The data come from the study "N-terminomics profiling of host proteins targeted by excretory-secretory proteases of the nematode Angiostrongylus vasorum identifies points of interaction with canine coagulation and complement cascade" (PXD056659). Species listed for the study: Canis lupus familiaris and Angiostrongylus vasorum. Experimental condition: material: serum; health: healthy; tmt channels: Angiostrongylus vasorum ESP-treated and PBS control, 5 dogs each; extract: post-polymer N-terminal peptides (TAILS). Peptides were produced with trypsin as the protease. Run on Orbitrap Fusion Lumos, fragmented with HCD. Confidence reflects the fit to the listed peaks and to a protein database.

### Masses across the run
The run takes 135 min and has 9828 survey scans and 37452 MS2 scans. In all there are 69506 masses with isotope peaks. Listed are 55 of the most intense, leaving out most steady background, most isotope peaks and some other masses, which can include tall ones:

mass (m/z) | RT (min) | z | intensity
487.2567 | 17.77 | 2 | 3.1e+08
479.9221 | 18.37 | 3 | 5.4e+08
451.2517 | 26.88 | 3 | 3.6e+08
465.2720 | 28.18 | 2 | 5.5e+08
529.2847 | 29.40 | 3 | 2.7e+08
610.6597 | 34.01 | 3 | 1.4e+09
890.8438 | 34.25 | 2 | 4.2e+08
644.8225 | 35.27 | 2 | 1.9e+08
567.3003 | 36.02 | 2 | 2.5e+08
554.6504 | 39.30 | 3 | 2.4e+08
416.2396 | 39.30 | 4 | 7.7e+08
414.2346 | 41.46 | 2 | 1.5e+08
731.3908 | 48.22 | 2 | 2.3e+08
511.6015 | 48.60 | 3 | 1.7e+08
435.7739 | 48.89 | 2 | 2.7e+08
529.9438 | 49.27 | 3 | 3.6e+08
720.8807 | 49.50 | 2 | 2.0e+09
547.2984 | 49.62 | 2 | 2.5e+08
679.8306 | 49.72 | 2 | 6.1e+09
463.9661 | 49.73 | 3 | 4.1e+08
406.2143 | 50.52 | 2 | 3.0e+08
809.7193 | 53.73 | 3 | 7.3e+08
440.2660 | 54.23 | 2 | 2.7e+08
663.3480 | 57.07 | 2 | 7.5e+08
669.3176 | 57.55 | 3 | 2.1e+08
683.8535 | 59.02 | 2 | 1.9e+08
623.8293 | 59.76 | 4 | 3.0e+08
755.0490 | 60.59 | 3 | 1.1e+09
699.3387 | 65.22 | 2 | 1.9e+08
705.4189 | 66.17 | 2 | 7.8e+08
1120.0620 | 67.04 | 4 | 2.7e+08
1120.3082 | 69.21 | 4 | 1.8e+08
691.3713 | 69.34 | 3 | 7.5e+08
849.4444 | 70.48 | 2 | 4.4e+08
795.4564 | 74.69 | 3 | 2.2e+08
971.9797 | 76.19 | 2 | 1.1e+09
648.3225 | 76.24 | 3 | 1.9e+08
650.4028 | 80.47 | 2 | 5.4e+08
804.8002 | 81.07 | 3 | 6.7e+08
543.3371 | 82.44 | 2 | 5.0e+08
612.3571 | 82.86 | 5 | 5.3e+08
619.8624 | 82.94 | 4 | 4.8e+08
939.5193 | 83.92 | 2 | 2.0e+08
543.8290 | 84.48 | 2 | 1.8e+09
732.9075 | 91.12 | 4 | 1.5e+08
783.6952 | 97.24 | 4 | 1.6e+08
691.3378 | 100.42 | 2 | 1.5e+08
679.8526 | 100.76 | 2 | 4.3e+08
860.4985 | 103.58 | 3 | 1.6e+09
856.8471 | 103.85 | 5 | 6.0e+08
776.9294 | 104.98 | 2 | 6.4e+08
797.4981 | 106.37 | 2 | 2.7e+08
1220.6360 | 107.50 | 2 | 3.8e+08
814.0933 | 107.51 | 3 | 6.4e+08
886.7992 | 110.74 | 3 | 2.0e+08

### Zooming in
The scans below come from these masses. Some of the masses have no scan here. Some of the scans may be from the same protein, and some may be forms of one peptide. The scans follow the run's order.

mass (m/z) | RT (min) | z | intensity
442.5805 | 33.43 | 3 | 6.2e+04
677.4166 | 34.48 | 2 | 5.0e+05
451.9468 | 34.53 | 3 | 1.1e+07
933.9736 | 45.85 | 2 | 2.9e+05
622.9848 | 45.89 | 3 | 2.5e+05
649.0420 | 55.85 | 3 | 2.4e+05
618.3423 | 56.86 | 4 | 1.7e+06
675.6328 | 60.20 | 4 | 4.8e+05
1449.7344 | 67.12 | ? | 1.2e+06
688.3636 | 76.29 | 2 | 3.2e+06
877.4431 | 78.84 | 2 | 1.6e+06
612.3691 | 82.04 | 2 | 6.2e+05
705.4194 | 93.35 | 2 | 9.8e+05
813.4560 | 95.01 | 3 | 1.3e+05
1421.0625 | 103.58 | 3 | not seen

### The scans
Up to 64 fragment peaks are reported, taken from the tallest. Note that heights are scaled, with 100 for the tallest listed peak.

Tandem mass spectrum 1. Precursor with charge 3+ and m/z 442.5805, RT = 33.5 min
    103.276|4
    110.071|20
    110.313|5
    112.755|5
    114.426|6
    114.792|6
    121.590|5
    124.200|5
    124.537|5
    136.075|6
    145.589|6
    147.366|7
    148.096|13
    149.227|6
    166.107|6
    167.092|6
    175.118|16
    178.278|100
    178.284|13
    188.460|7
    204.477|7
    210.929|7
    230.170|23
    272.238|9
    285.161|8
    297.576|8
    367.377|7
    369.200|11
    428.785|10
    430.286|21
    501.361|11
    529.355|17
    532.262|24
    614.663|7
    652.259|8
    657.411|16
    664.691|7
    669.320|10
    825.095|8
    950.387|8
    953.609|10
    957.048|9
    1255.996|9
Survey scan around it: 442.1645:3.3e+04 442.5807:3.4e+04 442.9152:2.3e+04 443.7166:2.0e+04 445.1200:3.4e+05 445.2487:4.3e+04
Proposed sequence: (tmt)-ISVQHYGHR (99%)
Fragment ions:
    103.276|4 (?)
    110.071|20 (imm(H))
    110.313|5 (?)
    112.755|5 (?)
    114.426|6 (?)
    114.792|6 (?)
    121.590|5 (?)
    124.200|5 (?)
    124.537|5 (?)
    136.075|6 (imm(Y))
    145.589|6 (?)
    147.366|7 (?)
    148.096|13 (?)
    149.227|6 (?)
    166.107|6 (?)
    167.092|6 (?)
    175.118|16 (y1)
    178.278|100 (?)
    178.284|13 (?)
    188.460|7 (?)
    204.477|7 (?)
    210.929|7 (?)
    230.170|23 (tag ion)
    272.238|9 (?)
    285.161|8 (?)
    297.576|8 (?)
    367.377|7 (?)
    369.200|11 (y3)
    428.785|10 (?)
    430.286|21 (b2)
    501.361|11 (a3)
    529.355|17 (b3)
    532.262|24 (y4)
    614.663|7 (?)
    652.259|8 (?)
    657.411|16 (b4)
    664.691|7 (?)
    669.320|10 (y5)
    825.095|8 (?)
    950.387|8 (?)
    953.609|10 (?)
    957.048|9 (?)
    1255.996|9 (?)

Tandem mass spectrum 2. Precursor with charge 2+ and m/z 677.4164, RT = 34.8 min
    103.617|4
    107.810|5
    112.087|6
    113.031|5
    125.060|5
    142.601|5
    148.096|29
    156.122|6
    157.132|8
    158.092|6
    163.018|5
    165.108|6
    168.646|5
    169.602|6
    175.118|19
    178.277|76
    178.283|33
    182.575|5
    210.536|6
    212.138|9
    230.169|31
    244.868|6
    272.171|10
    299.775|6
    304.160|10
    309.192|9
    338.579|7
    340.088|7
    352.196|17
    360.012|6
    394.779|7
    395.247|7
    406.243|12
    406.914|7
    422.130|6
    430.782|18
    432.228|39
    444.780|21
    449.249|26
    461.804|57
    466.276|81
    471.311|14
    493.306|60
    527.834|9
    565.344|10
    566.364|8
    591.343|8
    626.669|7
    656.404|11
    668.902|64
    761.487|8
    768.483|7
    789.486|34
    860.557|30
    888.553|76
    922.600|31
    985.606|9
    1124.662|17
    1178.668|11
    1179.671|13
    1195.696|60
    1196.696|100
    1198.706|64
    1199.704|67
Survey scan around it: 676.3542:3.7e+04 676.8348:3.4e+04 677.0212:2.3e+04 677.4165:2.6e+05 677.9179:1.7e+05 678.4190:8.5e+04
Proposed sequence: (tmt)-SDK(tmt)VPPPR (98%)
Fragment ions:
    103.617|4 (?)
    107.810|5 (?)
    112.087|6 (imm(R-NH3))
    113.031|5 (?)
    125.060|5 (?)
    142.601|5 (?)
    148.096|29 (?)
    156.122|6 (?)
    157.132|8 (?)
    158.092|6 (y1-NH3)
    163.018|5 (?)
    165.108|6 (?)
    168.646|5 (?)
    169.602|6 (?)
    175.118|19 (y1)
    178.277|76 (?)
    178.283|33 (?)
    182.575|5 (?)
    210.536|6 (?)
    212.138|9 (?)
    230.169|31 (tag ion)
    244.868|6 (?)
    272.171|10 (y2)
    299.775|6 (?)
    304.160|10 (?)
    309.192|9 (?)
    338.579|7 (?)
    340.088|7 (?)
    352.196|17 (y3-NH3)
    360.012|6 (?)
    394.779|7 (?)
    395.247|7 (?)
    406.243|12 (?)
    406.914|7 (?)
    422.130|6 (?)
    430.782|18 (?)
    432.228|39 (b2)
    444.780|21 (b4^2+)
    449.249|26 (y4-NH3)
    461.804|57 (y6^2+)
    466.276|81 (y4)
    471.311|14 (?)
    493.306|60 (b5^2+)
    527.834|9 (?)
    565.344|10 (y5)
    566.364|8 (?)
    591.343|8 (?)
    626.669|7 (?)
    656.404|11 (?)
    668.902|64 (precursor-NH3^2+)
    761.487|8 (a3)
    768.483|7 (?)
    789.486|34 (b3)
    860.557|30 (a4)
    888.553|76 (b4)
    922.600|31 (y6)
    985.606|9 (b5)
    1124.662|17 (?)
    1178.668|11 (?)
    1179.671|13 (?)
    1195.696|60 (?)
    1196.696|100 (?)
    1198.706|64 (?)
    1199.704|67 (?)

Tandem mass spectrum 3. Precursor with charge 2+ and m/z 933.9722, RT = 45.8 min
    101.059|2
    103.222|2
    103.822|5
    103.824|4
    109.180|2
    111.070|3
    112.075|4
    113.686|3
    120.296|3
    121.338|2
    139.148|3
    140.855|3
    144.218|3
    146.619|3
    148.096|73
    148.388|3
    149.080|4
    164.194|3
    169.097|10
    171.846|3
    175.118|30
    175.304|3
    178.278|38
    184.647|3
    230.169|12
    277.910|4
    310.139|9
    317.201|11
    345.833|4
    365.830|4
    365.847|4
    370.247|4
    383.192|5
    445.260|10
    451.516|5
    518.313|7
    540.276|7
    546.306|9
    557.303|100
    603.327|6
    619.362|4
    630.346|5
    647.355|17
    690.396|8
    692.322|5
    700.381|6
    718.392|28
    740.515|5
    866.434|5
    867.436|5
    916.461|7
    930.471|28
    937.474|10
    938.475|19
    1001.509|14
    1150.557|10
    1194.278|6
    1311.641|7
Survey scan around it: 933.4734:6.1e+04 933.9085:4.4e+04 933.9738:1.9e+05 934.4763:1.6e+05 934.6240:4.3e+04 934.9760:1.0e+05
Proposed sequence: (tmt)-SQTTAPDAPPDPAVDR (99%)
Fragment ions:
    101.059|2 (?)
    103.222|2 (?)
    103.822|5 (?)
    103.824|4 (?)
    109.180|2 (?)
    111.070|3 (?)
    112.075|4 (?)
    113.686|3 (?)
    120.296|3 (?)
    121.338|2 (?)
    139.148|3 (?)
    140.855|3 (?)
    144.218|3 (?)
    146.619|3 (?)
    148.096|73 (?)
    148.388|3 (?)
    149.080|4 (?)
    164.194|3 (?)
    169.097|10 (int. AP)
    171.846|3 (?)
    175.118|30 (y1)
    175.304|3 (?)
    178.278|38 (?)
    184.647|3 (?)
    230.169|12 (tag ion)
    277.910|4 (?)
    310.139|9 (int. PPD)
    317.201|11 (b1)
    345.833|4 (?)
    365.830|4 (?)
    365.847|4 (?)
    370.247|4 (?)
    383.192|5 (int. DPAV)
    445.260|10 (b2)
    451.516|5 (?)
    518.313|7 (a3)
    540.276|7 (y5-NH3)
    546.306|9 (b3)
    557.303|100 (y5)
    603.327|6 (?)
    619.362|4 (a4)
    630.346|5 (?)
    647.355|17 (b4)
    690.396|8 (a5)
    692.322|5 (?)
    700.381|6 (b5-H2O)
    718.392|28 (b5)
    740.515|5 (?)
    866.434|5 (y8)
    867.436|5 (y8 isotope)
    916.461|7 (?)
    930.471|28 (b7)
    937.474|10 (y9)
    938.475|19 (?)
    1001.509|14 (b8)
    1150.557|10 (?)
    1194.278|6 (?)
    1311.641|7 (?)

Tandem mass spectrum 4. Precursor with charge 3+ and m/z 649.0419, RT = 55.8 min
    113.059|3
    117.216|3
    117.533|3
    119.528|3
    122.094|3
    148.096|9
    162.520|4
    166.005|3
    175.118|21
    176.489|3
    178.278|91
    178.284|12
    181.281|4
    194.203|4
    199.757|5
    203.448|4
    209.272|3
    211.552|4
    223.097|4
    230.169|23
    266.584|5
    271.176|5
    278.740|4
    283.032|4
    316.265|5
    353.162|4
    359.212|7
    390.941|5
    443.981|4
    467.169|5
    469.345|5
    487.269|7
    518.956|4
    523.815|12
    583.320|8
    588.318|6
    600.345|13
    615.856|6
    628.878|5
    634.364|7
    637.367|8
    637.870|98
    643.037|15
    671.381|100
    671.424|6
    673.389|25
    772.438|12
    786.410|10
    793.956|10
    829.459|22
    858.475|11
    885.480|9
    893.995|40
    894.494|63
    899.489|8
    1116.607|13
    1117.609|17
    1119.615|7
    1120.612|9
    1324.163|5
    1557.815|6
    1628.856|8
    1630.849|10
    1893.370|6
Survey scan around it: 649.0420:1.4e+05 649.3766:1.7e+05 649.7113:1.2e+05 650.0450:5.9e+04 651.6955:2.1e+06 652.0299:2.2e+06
Proposed sequence: (tmt)-EQTTK(tmt)LDAPTNLR (99%)
Fragment ions:
    113.059|3 (?)
    117.216|3 (?)
    117.533|3 (?)
    119.528|3 (?)
    122.094|3 (?)
    148.096|9 (?)
    162.520|4 (?)
    166.005|3 (?)
    175.118|21 (y1)
    176.489|3 (?)
    178.278|91 (?)
    178.284|12 (?)
    181.281|4 (?)
    194.203|4 (?)
    199.757|5 (?)
    203.448|4 (?)
    209.272|3 (?)
    211.552|4 (?)
    223.097|4 (?)
    230.169|23 (tag ion)
    266.584|5 (?)
    271.176|5 (y2-NH3)
    278.740|4 (?)
    283.032|4 (?)
    316.265|5 (?)
    353.162|4 (?)
    359.212|7 (b1)
    390.941|5 (?)
    443.981|4 (?)
    467.169|5 (?)
    469.345|5 (?)
    487.269|7 (b2)
    518.956|4 (?)
    523.815|12 (b5^2+)
    583.320|8 (y5-NH3)
    588.318|6 (b3)
    600.345|13 (y5)
    615.856|6 (?)
    628.878|5 (y9^2+)
    634.364|7 (?)
    637.367|8 (?)
    637.870|98 (b7^2+)
    643.037|15 (precursor-H2O^3+)
    671.381|100 (y6)
    671.424|6 (?)
    673.389|25 (b8^2+)
    772.438|12 (b10^2+)
    786.410|10 (y7)
    793.956|10 (y12^2+)
    829.459|22 (b11^2+)
    858.475|11 (?)
    885.480|9 (?)
    893.995|40 (?)
    894.494|63 (?)
    899.489|8 (y8)
    1116.607|13 (?)
    1117.609|17 (?)
    1119.615|7 (?)
    1120.612|9 (?)
    1324.163|5 (?)
    1557.815|6 (?)
    1628.856|8 (?)
    1630.849|10 (?)
    1893.370|6 (?)

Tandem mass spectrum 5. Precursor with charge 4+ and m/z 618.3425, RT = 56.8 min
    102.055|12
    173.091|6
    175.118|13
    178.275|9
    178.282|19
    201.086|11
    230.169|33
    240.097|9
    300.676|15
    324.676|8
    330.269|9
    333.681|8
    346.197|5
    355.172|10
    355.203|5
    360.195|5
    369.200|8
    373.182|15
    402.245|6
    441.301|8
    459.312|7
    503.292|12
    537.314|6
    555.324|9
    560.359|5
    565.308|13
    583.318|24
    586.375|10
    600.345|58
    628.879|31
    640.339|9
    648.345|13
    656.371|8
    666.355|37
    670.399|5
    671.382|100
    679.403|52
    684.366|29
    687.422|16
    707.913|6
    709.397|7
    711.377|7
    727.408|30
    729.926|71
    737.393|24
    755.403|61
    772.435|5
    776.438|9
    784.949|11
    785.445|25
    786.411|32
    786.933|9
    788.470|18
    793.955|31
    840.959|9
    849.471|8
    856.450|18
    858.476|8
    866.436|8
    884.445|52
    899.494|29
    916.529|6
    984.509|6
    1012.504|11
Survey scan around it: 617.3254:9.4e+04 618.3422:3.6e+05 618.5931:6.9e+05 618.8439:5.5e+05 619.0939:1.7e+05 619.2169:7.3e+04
Compared with scan 4, the neutral mass is about 525.24 Da heavier. Shared peaks include that scan's y1, y5, y6, y7, y8, y9^2+ and y12^2+. Moved by the same mass: that scan's b1 to 884.445 (b8 here), b2 to 1012.504 (b9 here).
Proposed sequence: ESRPLTAEQTTK(tmt)LDAPTNLR (99%)
Fragment ions:
    102.055|12 (a1)
    173.091|6 (int. TA)
    175.118|13 (y1)
    178.275|9 (?)
    178.282|19 (?)
    201.086|11 (int. AE)
    230.169|33 (tag ion)
    240.097|9 (?)
    300.676|15 (y5^2+)
    324.676|8 (?)
    330.269|9 (?)
    333.681|8 (b6-H2O^2+)
    346.197|5 (?)
    355.172|10 (b3-H2O)
    355.203|5 (?)
    360.195|5 (?)
    369.200|8 (b7-H2O^2+)
    373.182|15 (b3)
    402.245|6 (y3)
    441.301|8 (int. TK(tmt)-H2O)
    459.312|7 (int. TK(tmt))
    503.292|12 (y4)
    537.314|6 (?)
    555.324|9 (a5)
    560.359|5 (int. TTK(tmt))
    565.308|13 (b5-H2O)
    583.318|24 (b5)
    586.375|10 (int. K(tmt)LD)
    600.345|58 (y5)
    628.879|31 (y9^2+)
    640.339|9 (?)
    648.345|13 (?)
    656.371|8 (a6)
    666.355|37 (b6-H2O)
    670.399|5 (y10-H2O^2+)
    671.382|100 (y6)
    679.403|52 (y10^2+)
    684.366|29 (b6)
    687.422|16 (int. TK(tmt)LD)
    707.913|6 (?)
    709.397|7 (?)
    711.377|7 (?)
    727.408|30 (a7)
    729.926|71 (y11^2+)
    737.393|24 (b7-H2O)
    755.403|61 (b7)
    772.435|5 (?)
    776.438|9 (?)
    784.949|11 (y12-H2O^2+)
    785.445|25 (y12-NH3^2+)
    786.411|32 (y7)
    786.933|9 (?)
    788.470|18 (?)
    793.955|31 (y12^2+)
    840.959|9 (?)
    849.471|8 (y13-H2O^2+)
    856.450|18 (a8)
    858.476|8 (y13^2+)
    866.436|8 (b8-H2O)
    884.445|52 (b8)
    899.494|29 (y8)
    916.529|6 (?)
    984.509|6 (a9)
    1012.504|11 (b9)

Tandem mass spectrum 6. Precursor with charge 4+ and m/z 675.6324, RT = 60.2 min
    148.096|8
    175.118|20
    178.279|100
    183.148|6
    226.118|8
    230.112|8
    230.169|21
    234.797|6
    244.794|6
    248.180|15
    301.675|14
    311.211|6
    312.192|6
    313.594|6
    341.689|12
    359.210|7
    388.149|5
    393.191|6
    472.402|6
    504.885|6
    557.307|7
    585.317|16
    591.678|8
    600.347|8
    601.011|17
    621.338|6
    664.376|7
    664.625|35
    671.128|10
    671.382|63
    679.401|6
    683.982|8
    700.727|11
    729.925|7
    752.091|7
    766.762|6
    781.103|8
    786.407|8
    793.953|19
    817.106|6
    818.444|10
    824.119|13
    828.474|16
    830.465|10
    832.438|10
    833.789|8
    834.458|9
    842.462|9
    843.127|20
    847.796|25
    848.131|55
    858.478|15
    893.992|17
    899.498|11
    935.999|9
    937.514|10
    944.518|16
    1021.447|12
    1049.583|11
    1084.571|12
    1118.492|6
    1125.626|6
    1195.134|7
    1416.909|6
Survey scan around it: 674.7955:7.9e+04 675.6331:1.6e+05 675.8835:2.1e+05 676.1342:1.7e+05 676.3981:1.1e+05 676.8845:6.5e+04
Compared with scan 5, this peptide measures about 229.16 Da heavier. Recurring here: scan 5's y5, y6, y7, y8, y10^2+, y11^2+, y12^2+ and y13^2+.
Proposed sequence: (tmt)-ESRPLTAEQTTK(tmt)LDAPTNLR (99%)
Fragment ions:
    148.096|8 (?)
    175.118|20 (y1)
    178.279|100 (?)
    183.148|6 (?)
    226.118|8 (?)
    230.112|8 (?)
    230.169|21 (tag ion)
    234.797|6 (?)
    244.794|6 (?)
    248.180|15 (?)
    301.675|14 (b3^2+)
    311.211|6 (?)
    312.192|6 (int. PLT)
    313.594|6 (?)
    341.689|12 (b4-NH3^2+)
    359.210|7 (b1)
    388.149|5 (?)
    393.191|6 (?)
    472.402|6 (?)
    504.885|6 (?)
    557.307|7 (b8^2+)
    585.317|16 (b3-NH3)
    591.678|8 (?)
    600.347|8 (y5)
    601.011|17 (b12^3+)
    621.338|6 (b9^2+)
    664.376|7 (?)
    664.625|35 (?)
    671.128|10 (precursor-H2O^4+)
    671.382|63 (y6)
    679.401|6 (y10^2+)
    683.982|8 (?)
    700.727|11 (b15^3+)
    729.925|7 (y11^2+)
    752.091|7 (y18^3+)
    766.762|6 (b17^3+)
    781.103|8 (y19^3+)
    786.407|8 (y7)
    793.953|19 (y12^2+)
    817.106|6 (?)
    818.444|10 (?)
    824.119|13 (?)
    828.474|16 (?)
    830.465|10 (?)
    832.438|10 (?)
    833.789|8 (?)
    834.458|9 (?)
    842.462|9 (b19^3+)
    843.127|20 (?)
    847.796|25 (?)
    848.131|55 (?)
    858.478|15 (y13^2+)
    893.992|17 (y14^2+)
    899.498|11 (y8)
    935.999|9 (y15-NH3^2+)
    937.514|10 (?)
    944.518|16 (y15^2+)
    1021.447|12 (?)
    1049.583|11 (y17^2+)
    1084.571|12 (?)
    1118.492|6 (?)
    1125.626|6 (?)
    1195.134|7 (?)
    1416.909|6 (?)

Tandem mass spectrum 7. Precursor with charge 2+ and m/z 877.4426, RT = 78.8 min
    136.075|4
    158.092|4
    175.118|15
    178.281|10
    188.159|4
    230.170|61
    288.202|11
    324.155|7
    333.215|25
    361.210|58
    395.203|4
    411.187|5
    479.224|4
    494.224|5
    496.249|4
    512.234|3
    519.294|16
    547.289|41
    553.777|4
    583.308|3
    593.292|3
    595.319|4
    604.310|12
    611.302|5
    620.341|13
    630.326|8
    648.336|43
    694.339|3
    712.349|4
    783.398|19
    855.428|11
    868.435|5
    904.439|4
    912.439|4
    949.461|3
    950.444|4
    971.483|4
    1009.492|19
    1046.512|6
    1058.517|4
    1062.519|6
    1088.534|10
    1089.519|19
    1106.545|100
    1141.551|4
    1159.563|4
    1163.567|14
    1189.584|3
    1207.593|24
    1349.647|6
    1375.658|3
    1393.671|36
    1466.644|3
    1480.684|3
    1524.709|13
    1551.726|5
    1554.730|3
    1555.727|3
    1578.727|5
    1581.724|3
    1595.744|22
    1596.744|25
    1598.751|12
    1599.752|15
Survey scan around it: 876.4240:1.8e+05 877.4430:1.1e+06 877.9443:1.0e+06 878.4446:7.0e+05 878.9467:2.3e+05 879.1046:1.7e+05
Proposed sequence: (tmt)-MWTPPESTVTGYR (99%)
Fragment ions:
    136.075|4 (imm(Y))
    158.092|4 (y1-NH3)
    175.118|15 (y1)
    178.281|10 (?)
    188.159|4 (?)
    230.170|61 (tag ion)
    288.202|11 (?)
    324.155|7 (int. PPE)
    333.215|25 (a1)
    361.210|58 (b1)
    395.203|4 (y3)
    411.187|5 (int. PPES)
    479.224|4 (y4-NH3)
    494.224|5 (?)
    496.249|4 (y4)
    512.234|3 (int. PPEST)
    519.294|16 (a2)
    547.289|41 (b2)
    553.777|4 (y10^2+)
    583.308|3 (?)
    593.292|3 (?)
    595.319|4 (y5)
    604.310|12 (?)
    611.302|5 (int. PPESTV)
    620.341|13 (a3)
    630.326|8 (b3-H2O)
    648.336|43 (b3)
    694.339|3 (?)
    712.349|4 (?)
    783.398|19 (y7)
    855.428|11 (?)
    868.435|5 (precursor-H2O^2+)
    904.439|4 (?)
    912.439|4 (y8)
    949.461|3 (?)
    950.444|4 (?)
    971.483|4 (b6)
    1009.492|19 (y9)
    1046.512|6 (?)
    1058.517|4 (b7)
    1062.519|6 (?)
    1088.534|10 (y10-H2O)
    1089.519|19 (y10-NH3)
    1106.545|100 (y10)
    1141.551|4 (b8-H2O)
    1159.563|4 (b8)
    1163.567|14 (?)
    1189.584|3 (y11-H2O)
    1207.593|24 (y11)
    1349.647|6 (?)
    1375.658|3 (y12-H2O)
    1393.671|36 (y12)
    1466.644|3 (?)
    1480.684|3 (?)
    1524.709|13 (?)
    1551.726|5 (?)
    1554.730|3 (?)
    1555.727|3 (?)
    1578.727|5 (?)
    1581.724|3 (?)
    1595.744|22 (?)
    1596.744|25 (?)
    1598.751|12 (?)
    1599.752|15 (?)

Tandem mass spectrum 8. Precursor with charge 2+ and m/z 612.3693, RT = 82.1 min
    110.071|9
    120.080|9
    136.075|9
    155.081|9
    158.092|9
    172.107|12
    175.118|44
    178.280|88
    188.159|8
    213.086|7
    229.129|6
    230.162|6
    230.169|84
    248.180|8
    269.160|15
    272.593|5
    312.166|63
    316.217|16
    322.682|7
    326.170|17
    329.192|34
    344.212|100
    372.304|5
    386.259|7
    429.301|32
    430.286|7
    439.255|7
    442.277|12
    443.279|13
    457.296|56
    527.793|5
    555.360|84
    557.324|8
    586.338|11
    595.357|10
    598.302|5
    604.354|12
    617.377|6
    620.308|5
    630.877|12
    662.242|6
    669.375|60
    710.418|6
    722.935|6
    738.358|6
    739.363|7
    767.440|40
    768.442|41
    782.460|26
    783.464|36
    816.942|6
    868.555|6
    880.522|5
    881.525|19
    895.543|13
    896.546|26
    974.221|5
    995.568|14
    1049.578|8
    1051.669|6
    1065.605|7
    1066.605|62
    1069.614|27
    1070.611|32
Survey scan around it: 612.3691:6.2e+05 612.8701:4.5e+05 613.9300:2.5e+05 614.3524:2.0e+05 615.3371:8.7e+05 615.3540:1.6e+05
Proposed sequence: (tmt)-NIPDLLPGR (99%)
Fragment ions:
    110.071|9 (?)
    120.080|9 (?)
    136.075|9 (?)
    155.081|9 (int. PG)
    158.092|9 (y1-NH3)
    172.107|12 (?)
    175.118|44 (y1)
    178.280|88 (?)
    188.159|8 (?)
    213.086|7 (int. PD)
    229.129|6 (?)
    230.162|6 (?)
    230.169|84 (tag ion)
    248.180|8 (?)
    269.160|15 (?)
    272.593|5 (?)
    312.166|63 (y3-NH3)
    316.217|16 (a1)
    322.682|7 (?)
    326.170|17 (int. IPD)
    329.192|34 (y3)
    344.212|100 (b1)
    372.304|5 (?)
    386.259|7 (?)
    429.301|32 (a2)
    430.286|7 (?)
    439.255|7 (int. IPDL)
    442.277|12 (y4)
    443.279|13 (?)
    457.296|56 (b2)
    527.793|5 (?)
    555.360|84 (y5)
    557.324|8 (?)
    586.338|11 (?)
    595.357|10 (?)
    598.302|5 (?)
    604.354|12 (?)
    617.377|6 (?)
    620.308|5 (?)
    630.877|12 (?)
    662.242|6 (?)
    669.375|60 (b4)
    710.418|6 (?)
    722.935|6 (?)
    738.358|6 (?)
    739.363|7 (?)
    767.440|40 (y7)
    768.442|41 (?)
    782.460|26 (b5)
    783.464|36 (?)
    816.942|6 (?)
    868.555|6 (?)
    880.522|5 (y8)
    881.525|19 (?)
    895.543|13 (b6)
    896.546|26 (?)
    974.221|5 (?)
    995.568|14 (?)
    1049.578|8 (?)
    1051.669|6 (?)
    1065.605|7 (?)
    1066.605|62 (?)
    1069.614|27 (?)
    1070.611|32 (?)

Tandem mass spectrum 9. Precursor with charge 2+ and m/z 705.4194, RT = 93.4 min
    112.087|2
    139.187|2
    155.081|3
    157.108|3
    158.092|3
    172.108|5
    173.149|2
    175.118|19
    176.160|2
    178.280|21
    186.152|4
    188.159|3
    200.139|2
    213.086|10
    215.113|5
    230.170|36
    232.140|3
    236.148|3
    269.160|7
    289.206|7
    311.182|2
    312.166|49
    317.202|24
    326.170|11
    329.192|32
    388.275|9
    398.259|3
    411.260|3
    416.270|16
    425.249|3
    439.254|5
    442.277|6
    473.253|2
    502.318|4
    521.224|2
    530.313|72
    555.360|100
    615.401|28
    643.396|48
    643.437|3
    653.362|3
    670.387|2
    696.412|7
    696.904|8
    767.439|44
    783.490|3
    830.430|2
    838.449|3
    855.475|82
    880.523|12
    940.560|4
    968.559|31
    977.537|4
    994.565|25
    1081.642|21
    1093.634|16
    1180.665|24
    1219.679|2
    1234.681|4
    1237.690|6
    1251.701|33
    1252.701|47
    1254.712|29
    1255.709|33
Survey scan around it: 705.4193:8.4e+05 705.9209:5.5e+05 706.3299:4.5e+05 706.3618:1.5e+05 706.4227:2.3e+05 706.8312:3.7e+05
Against scan 8, this peptide measures about 186.10 Da heavier. Shared peaks include that scan's y1, y3, y4, y5, y7 and y8. Shifted by that mass: that scan's b1 to 530.313 (b3 here), b2 to 643.396 (b4 here), b4 to 855.475 (b6 here), b5 to 968.559 (b7 here), b6 to 1081.642 (b8 here).
Proposed sequence: (tmt)-SVNIPDLLPGR (99%)
Fragment ions:
    112.087|2 (imm(R-NH3))
    139.187|2 (?)
    155.081|3 (int. PG)
    157.108|3 (y1-H2O)
    158.092|3 (y1-NH3)
    172.108|5 (?)
    173.149|2 (?)
    175.118|19 (y1)
    176.160|2 (?)
    178.280|21 (?)
    186.152|4 (?)
    188.159|3 (?)
    200.139|2 (?)
    213.086|10 (int. PD)
    215.113|5 (y2-NH3)
    230.170|36 (tag ion)
    232.140|3 (y2)
    236.148|3 (?)
    269.160|7 (?)
    289.206|7 (a1)
    311.182|2 (y3-H2O)
    312.166|49 (y3-NH3)
    317.202|24 (b1)
    326.170|11 (int. IPD)
    329.192|32 (y3)
    388.275|9 (a2)
    398.259|3 (b2-H2O)
    411.260|3 (?)
    416.270|16 (b2)
    425.249|3 (y4-NH3)
    439.254|5 (int. IPDL)
    442.277|6 (y4)
    473.253|2 (?)
    502.318|4 (a3)
    521.224|2 (?)
    530.313|72 (b3)
    555.360|100 (y5)
    615.401|28 (a4)
    643.396|48 (b4)
    643.437|3 (?)
    653.362|3 (y6-NH3)
    670.387|2 (y6)
    696.412|7 (precursor-H2O^2+)
    696.904|8 (precursor-NH3^2+)
    767.439|44 (y7)
    783.490|3 (?)
    830.430|2 (?)
    838.449|3 (b6-NH3)
    855.475|82 (b6)
    880.523|12 (y8)
    940.560|4 (a7)
    968.559|31 (b7)
    977.537|4 (y9-NH3)
    994.565|25 (y9)
    1081.642|21 (b8)
    1093.634|16 (y10)
    1180.665|24 (?)
    1219.679|2 (?)
    1234.681|4 (?)
    1237.690|6 (?)
    1251.701|33 (?)
    1252.701|47 (?)
    1254.712|29 (?)
    1255.709|33 (?)

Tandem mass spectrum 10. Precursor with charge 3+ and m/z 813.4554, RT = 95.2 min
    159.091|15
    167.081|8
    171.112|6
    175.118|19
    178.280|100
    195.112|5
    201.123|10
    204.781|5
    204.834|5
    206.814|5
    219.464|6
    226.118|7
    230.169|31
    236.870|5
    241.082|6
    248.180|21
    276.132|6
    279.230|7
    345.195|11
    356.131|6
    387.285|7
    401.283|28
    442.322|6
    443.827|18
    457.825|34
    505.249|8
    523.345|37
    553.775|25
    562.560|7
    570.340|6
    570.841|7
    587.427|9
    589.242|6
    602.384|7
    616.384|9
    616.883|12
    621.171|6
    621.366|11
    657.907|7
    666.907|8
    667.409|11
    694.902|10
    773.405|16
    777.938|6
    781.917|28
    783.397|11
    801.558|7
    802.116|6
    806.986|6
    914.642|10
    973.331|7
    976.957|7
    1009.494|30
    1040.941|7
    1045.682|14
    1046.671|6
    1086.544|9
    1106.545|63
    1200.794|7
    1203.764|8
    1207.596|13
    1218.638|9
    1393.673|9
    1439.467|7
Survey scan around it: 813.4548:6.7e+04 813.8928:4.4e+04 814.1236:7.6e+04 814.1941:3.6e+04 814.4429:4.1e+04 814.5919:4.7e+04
Relative to scan 7, this peptide measures about 684.47 Da heavier. The peaks in common include scan 7's y1, y7, y9, y10, y10^2+, y11 and y12. Shifted by that mass: scan 7's b1 to 1045.682 (b5 here).
Proposed sequence: (tmt)-K(tmt)ITIMWTPPESTVTGYR (99%)
Fragment ions:
    159.091|15 (imm(W))
    167.081|8 (?)
    171.112|6 (?)
    175.118|19 (y1)
    178.280|100 (?)
    195.112|5 (int. PP)
    201.123|10 (int. TV)
    204.781|5 (?)
    204.834|5 (?)
    206.814|5 (?)
    219.464|6 (?)
    226.118|7 (?)
    230.169|31 (tag ion)
    236.870|5 (?)
    241.082|6 (?)
    248.180|21 (?)
    276.132|6 (?)
    279.230|7 (?)
    345.195|11 (?)
    356.131|6 (?)
    387.285|7 (?)
    401.283|28 (b3^2+)
    442.322|6 (?)
    443.827|18 (?)
    457.825|34 (b4^2+)
    505.249|8 (y9^2+)
    523.345|37 (b5^2+)
    553.775|25 (y10^2+)
    562.560|7 (?)
    570.340|6 (?)
    570.841|7 (?)
    587.427|9 (b1)
    589.242|6 (?)
    602.384|7 (?)
    616.384|9 (b6^2+)
    616.883|12 (b6^2+ isotope)
    621.171|6 (?)
    621.366|11 (?)
    657.907|7 (b7-H2O^2+)
    666.907|8 (b7^2+)
    667.409|11 (b7^2+ isotope)
    694.902|10 (?)
    773.405|16 (?)
    777.938|6 (?)
    781.917|28 (?)
    783.397|11 (y7)
    801.558|7 (b3)
    802.116|6 (?)
    806.986|6 (?)
    914.642|10 (b4)
    973.331|7 (?)
    976.957|7 (?)
    1009.494|30 (y9)
    1040.941|7 (?)
    1045.682|14 (b5)
    1046.671|6 (?)
    1086.544|9 (?)
    1106.545|63 (y10)
    1200.794|7 (?)
    1203.764|8 (?)
    1207.596|13 (y11)
    1218.638|9 (?)
    1393.673|9 (y12)
    1439.467|7 (?)

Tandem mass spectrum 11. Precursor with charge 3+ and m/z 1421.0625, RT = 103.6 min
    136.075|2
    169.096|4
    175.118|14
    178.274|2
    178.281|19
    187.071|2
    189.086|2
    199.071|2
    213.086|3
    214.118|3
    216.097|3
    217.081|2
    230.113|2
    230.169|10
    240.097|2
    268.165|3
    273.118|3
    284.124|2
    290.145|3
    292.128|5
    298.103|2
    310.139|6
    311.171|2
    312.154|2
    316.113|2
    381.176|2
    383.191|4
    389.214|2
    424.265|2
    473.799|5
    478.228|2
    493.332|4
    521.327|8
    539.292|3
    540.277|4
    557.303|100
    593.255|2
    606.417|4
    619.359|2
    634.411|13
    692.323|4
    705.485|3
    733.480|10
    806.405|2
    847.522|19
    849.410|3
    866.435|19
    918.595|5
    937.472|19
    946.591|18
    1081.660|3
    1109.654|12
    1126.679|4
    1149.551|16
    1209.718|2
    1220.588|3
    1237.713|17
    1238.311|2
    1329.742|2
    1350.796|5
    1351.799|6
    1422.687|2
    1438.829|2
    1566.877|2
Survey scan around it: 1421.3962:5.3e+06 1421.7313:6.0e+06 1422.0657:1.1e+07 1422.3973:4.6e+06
Compared with scan 3, the neutral mass is about 2394.24 Da heavier. Shared peaks include that scan's y1, y5, y8 and y9.
Proposed sequence: K(tmt)YIVNVYQISEEGEQSLILSTSQTTAPDAPPDPAVDR (90%) / (tmt)-KYIVNVYQISEEGEQSLILSTSQTTAPDAPPDPAVDR (5%)
The site of the modification is ambiguous.
Fragment ions, taking the likeliest candidate:
    136.075|2 (imm(Y))
    169.096|4 (int. AP)
    175.118|14 (y1)
    178.274|2 (?)
    178.281|19 (?)
    187.071|2 (int. EG)
    189.086|2 (int. ST)
    199.071|2 (int. SE-H2O)
    213.086|3 (int. PD)
    214.118|3 (int. VN)
    216.097|3 (int. QS)
    217.081|2 (int. SE)
    230.113|2 (int. QT)
    230.169|10 (tag ion)
    240.097|2 (?)
    268.165|3 (int. PAV)
    273.118|3 (y2-NH3)
    284.124|2 (int. APD)
    290.145|3 (y2)
    292.128|5 (int. YQ)
    298.103|2 (int. EEG-H2O)
    310.139|6 (int. PPD)
    311.171|2 (?)
    312.154|2 (?)
    316.113|2 (int. EEG)
    381.176|2 (int. PDAP)
    383.191|4 (int. DPAV)
    389.214|2 (y3)
    424.265|2 (b5^2+)
    473.799|5 (b6^2+)
    478.228|2 (int. PDAPP)
    493.332|4 (a2)
    521.327|8 (b2)
    539.292|3 (y5-H2O)
    540.277|4 (y5-NH3)
    557.303|100 (y5)
    593.255|2 (int. PDAPPD)
    606.417|4 (a3)
    619.359|2 (b8^2+)
    634.411|13 (b3)
    692.323|4 (?)
    705.485|3 (a4)
    733.480|10 (b4)
    806.405|2 (?)
    847.522|19 (b5)
    849.410|3 (y8-NH3)
    866.435|19 (y8)
    918.595|5 (a6)
    937.472|19 (y9)
    946.591|18 (b6)
    1081.660|3 (a7)
    1109.654|12 (b7)
    1126.679|4 (?)
    1149.551|16 (y11)
    1209.718|2 (a8)
    1220.588|3 (y12)
    1237.713|17 (b8)
    1238.311|2 (?)
    1329.742|2 (?)
    1350.796|5 (b9)
    1351.799|6 (b9 isotope)
    1422.687|2 (y14)
    1438.829|2 (?)
    1566.877|2 (b11)

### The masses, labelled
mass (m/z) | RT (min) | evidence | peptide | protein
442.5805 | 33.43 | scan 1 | (tmt)-ISVQHYGHR | FN1
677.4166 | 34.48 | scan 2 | (tmt)-SDK(tmt)VPPPR | FN1
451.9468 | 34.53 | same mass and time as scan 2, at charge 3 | (tmt)-SDK(tmt)VPPPR | FN1
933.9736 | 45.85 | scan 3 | (tmt)-SQTTAPDAPPDPAVDR | FN1
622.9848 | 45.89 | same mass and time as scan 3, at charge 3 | (tmt)-SQTTAPDAPPDPAVDR | FN1
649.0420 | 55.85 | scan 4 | (tmt)-EQTTK(tmt)LDAPTNLR | FN1
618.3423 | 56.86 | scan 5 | ESRPLTAEQTTK(tmt)LDAPTNLR | FN1
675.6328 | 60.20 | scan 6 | (tmt)-ESRPLTAEQTTK(tmt)LDAPTNLR | FN1
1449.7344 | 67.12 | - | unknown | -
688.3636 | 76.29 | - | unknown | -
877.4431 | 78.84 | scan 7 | (tmt)-MWTPPESTVTGYR | FN1
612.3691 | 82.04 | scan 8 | (tmt)-NIPDLLPGR | FN1
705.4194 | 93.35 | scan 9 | (tmt)-SVNIPDLLPGR | FN1
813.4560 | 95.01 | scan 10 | (tmt)-K(tmt)ITIMWTPPESTVTGYR | FN1
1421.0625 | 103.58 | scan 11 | K(tmt)YIVNVYQISEEGEQSLILSTSQTTAPDAPPDPAVDR (site uncertain) | FN1

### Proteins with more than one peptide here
- Scans 1, 2, 3, 4, 5, 6, 7, 8, 9, 10 and 11: 10 peptides of Fibronectin (FN1, Q28275, Canis lupus). These scans cover residues 646-654, 738-785, 868-875, 886-902 and 949-968 of its 2208 residues.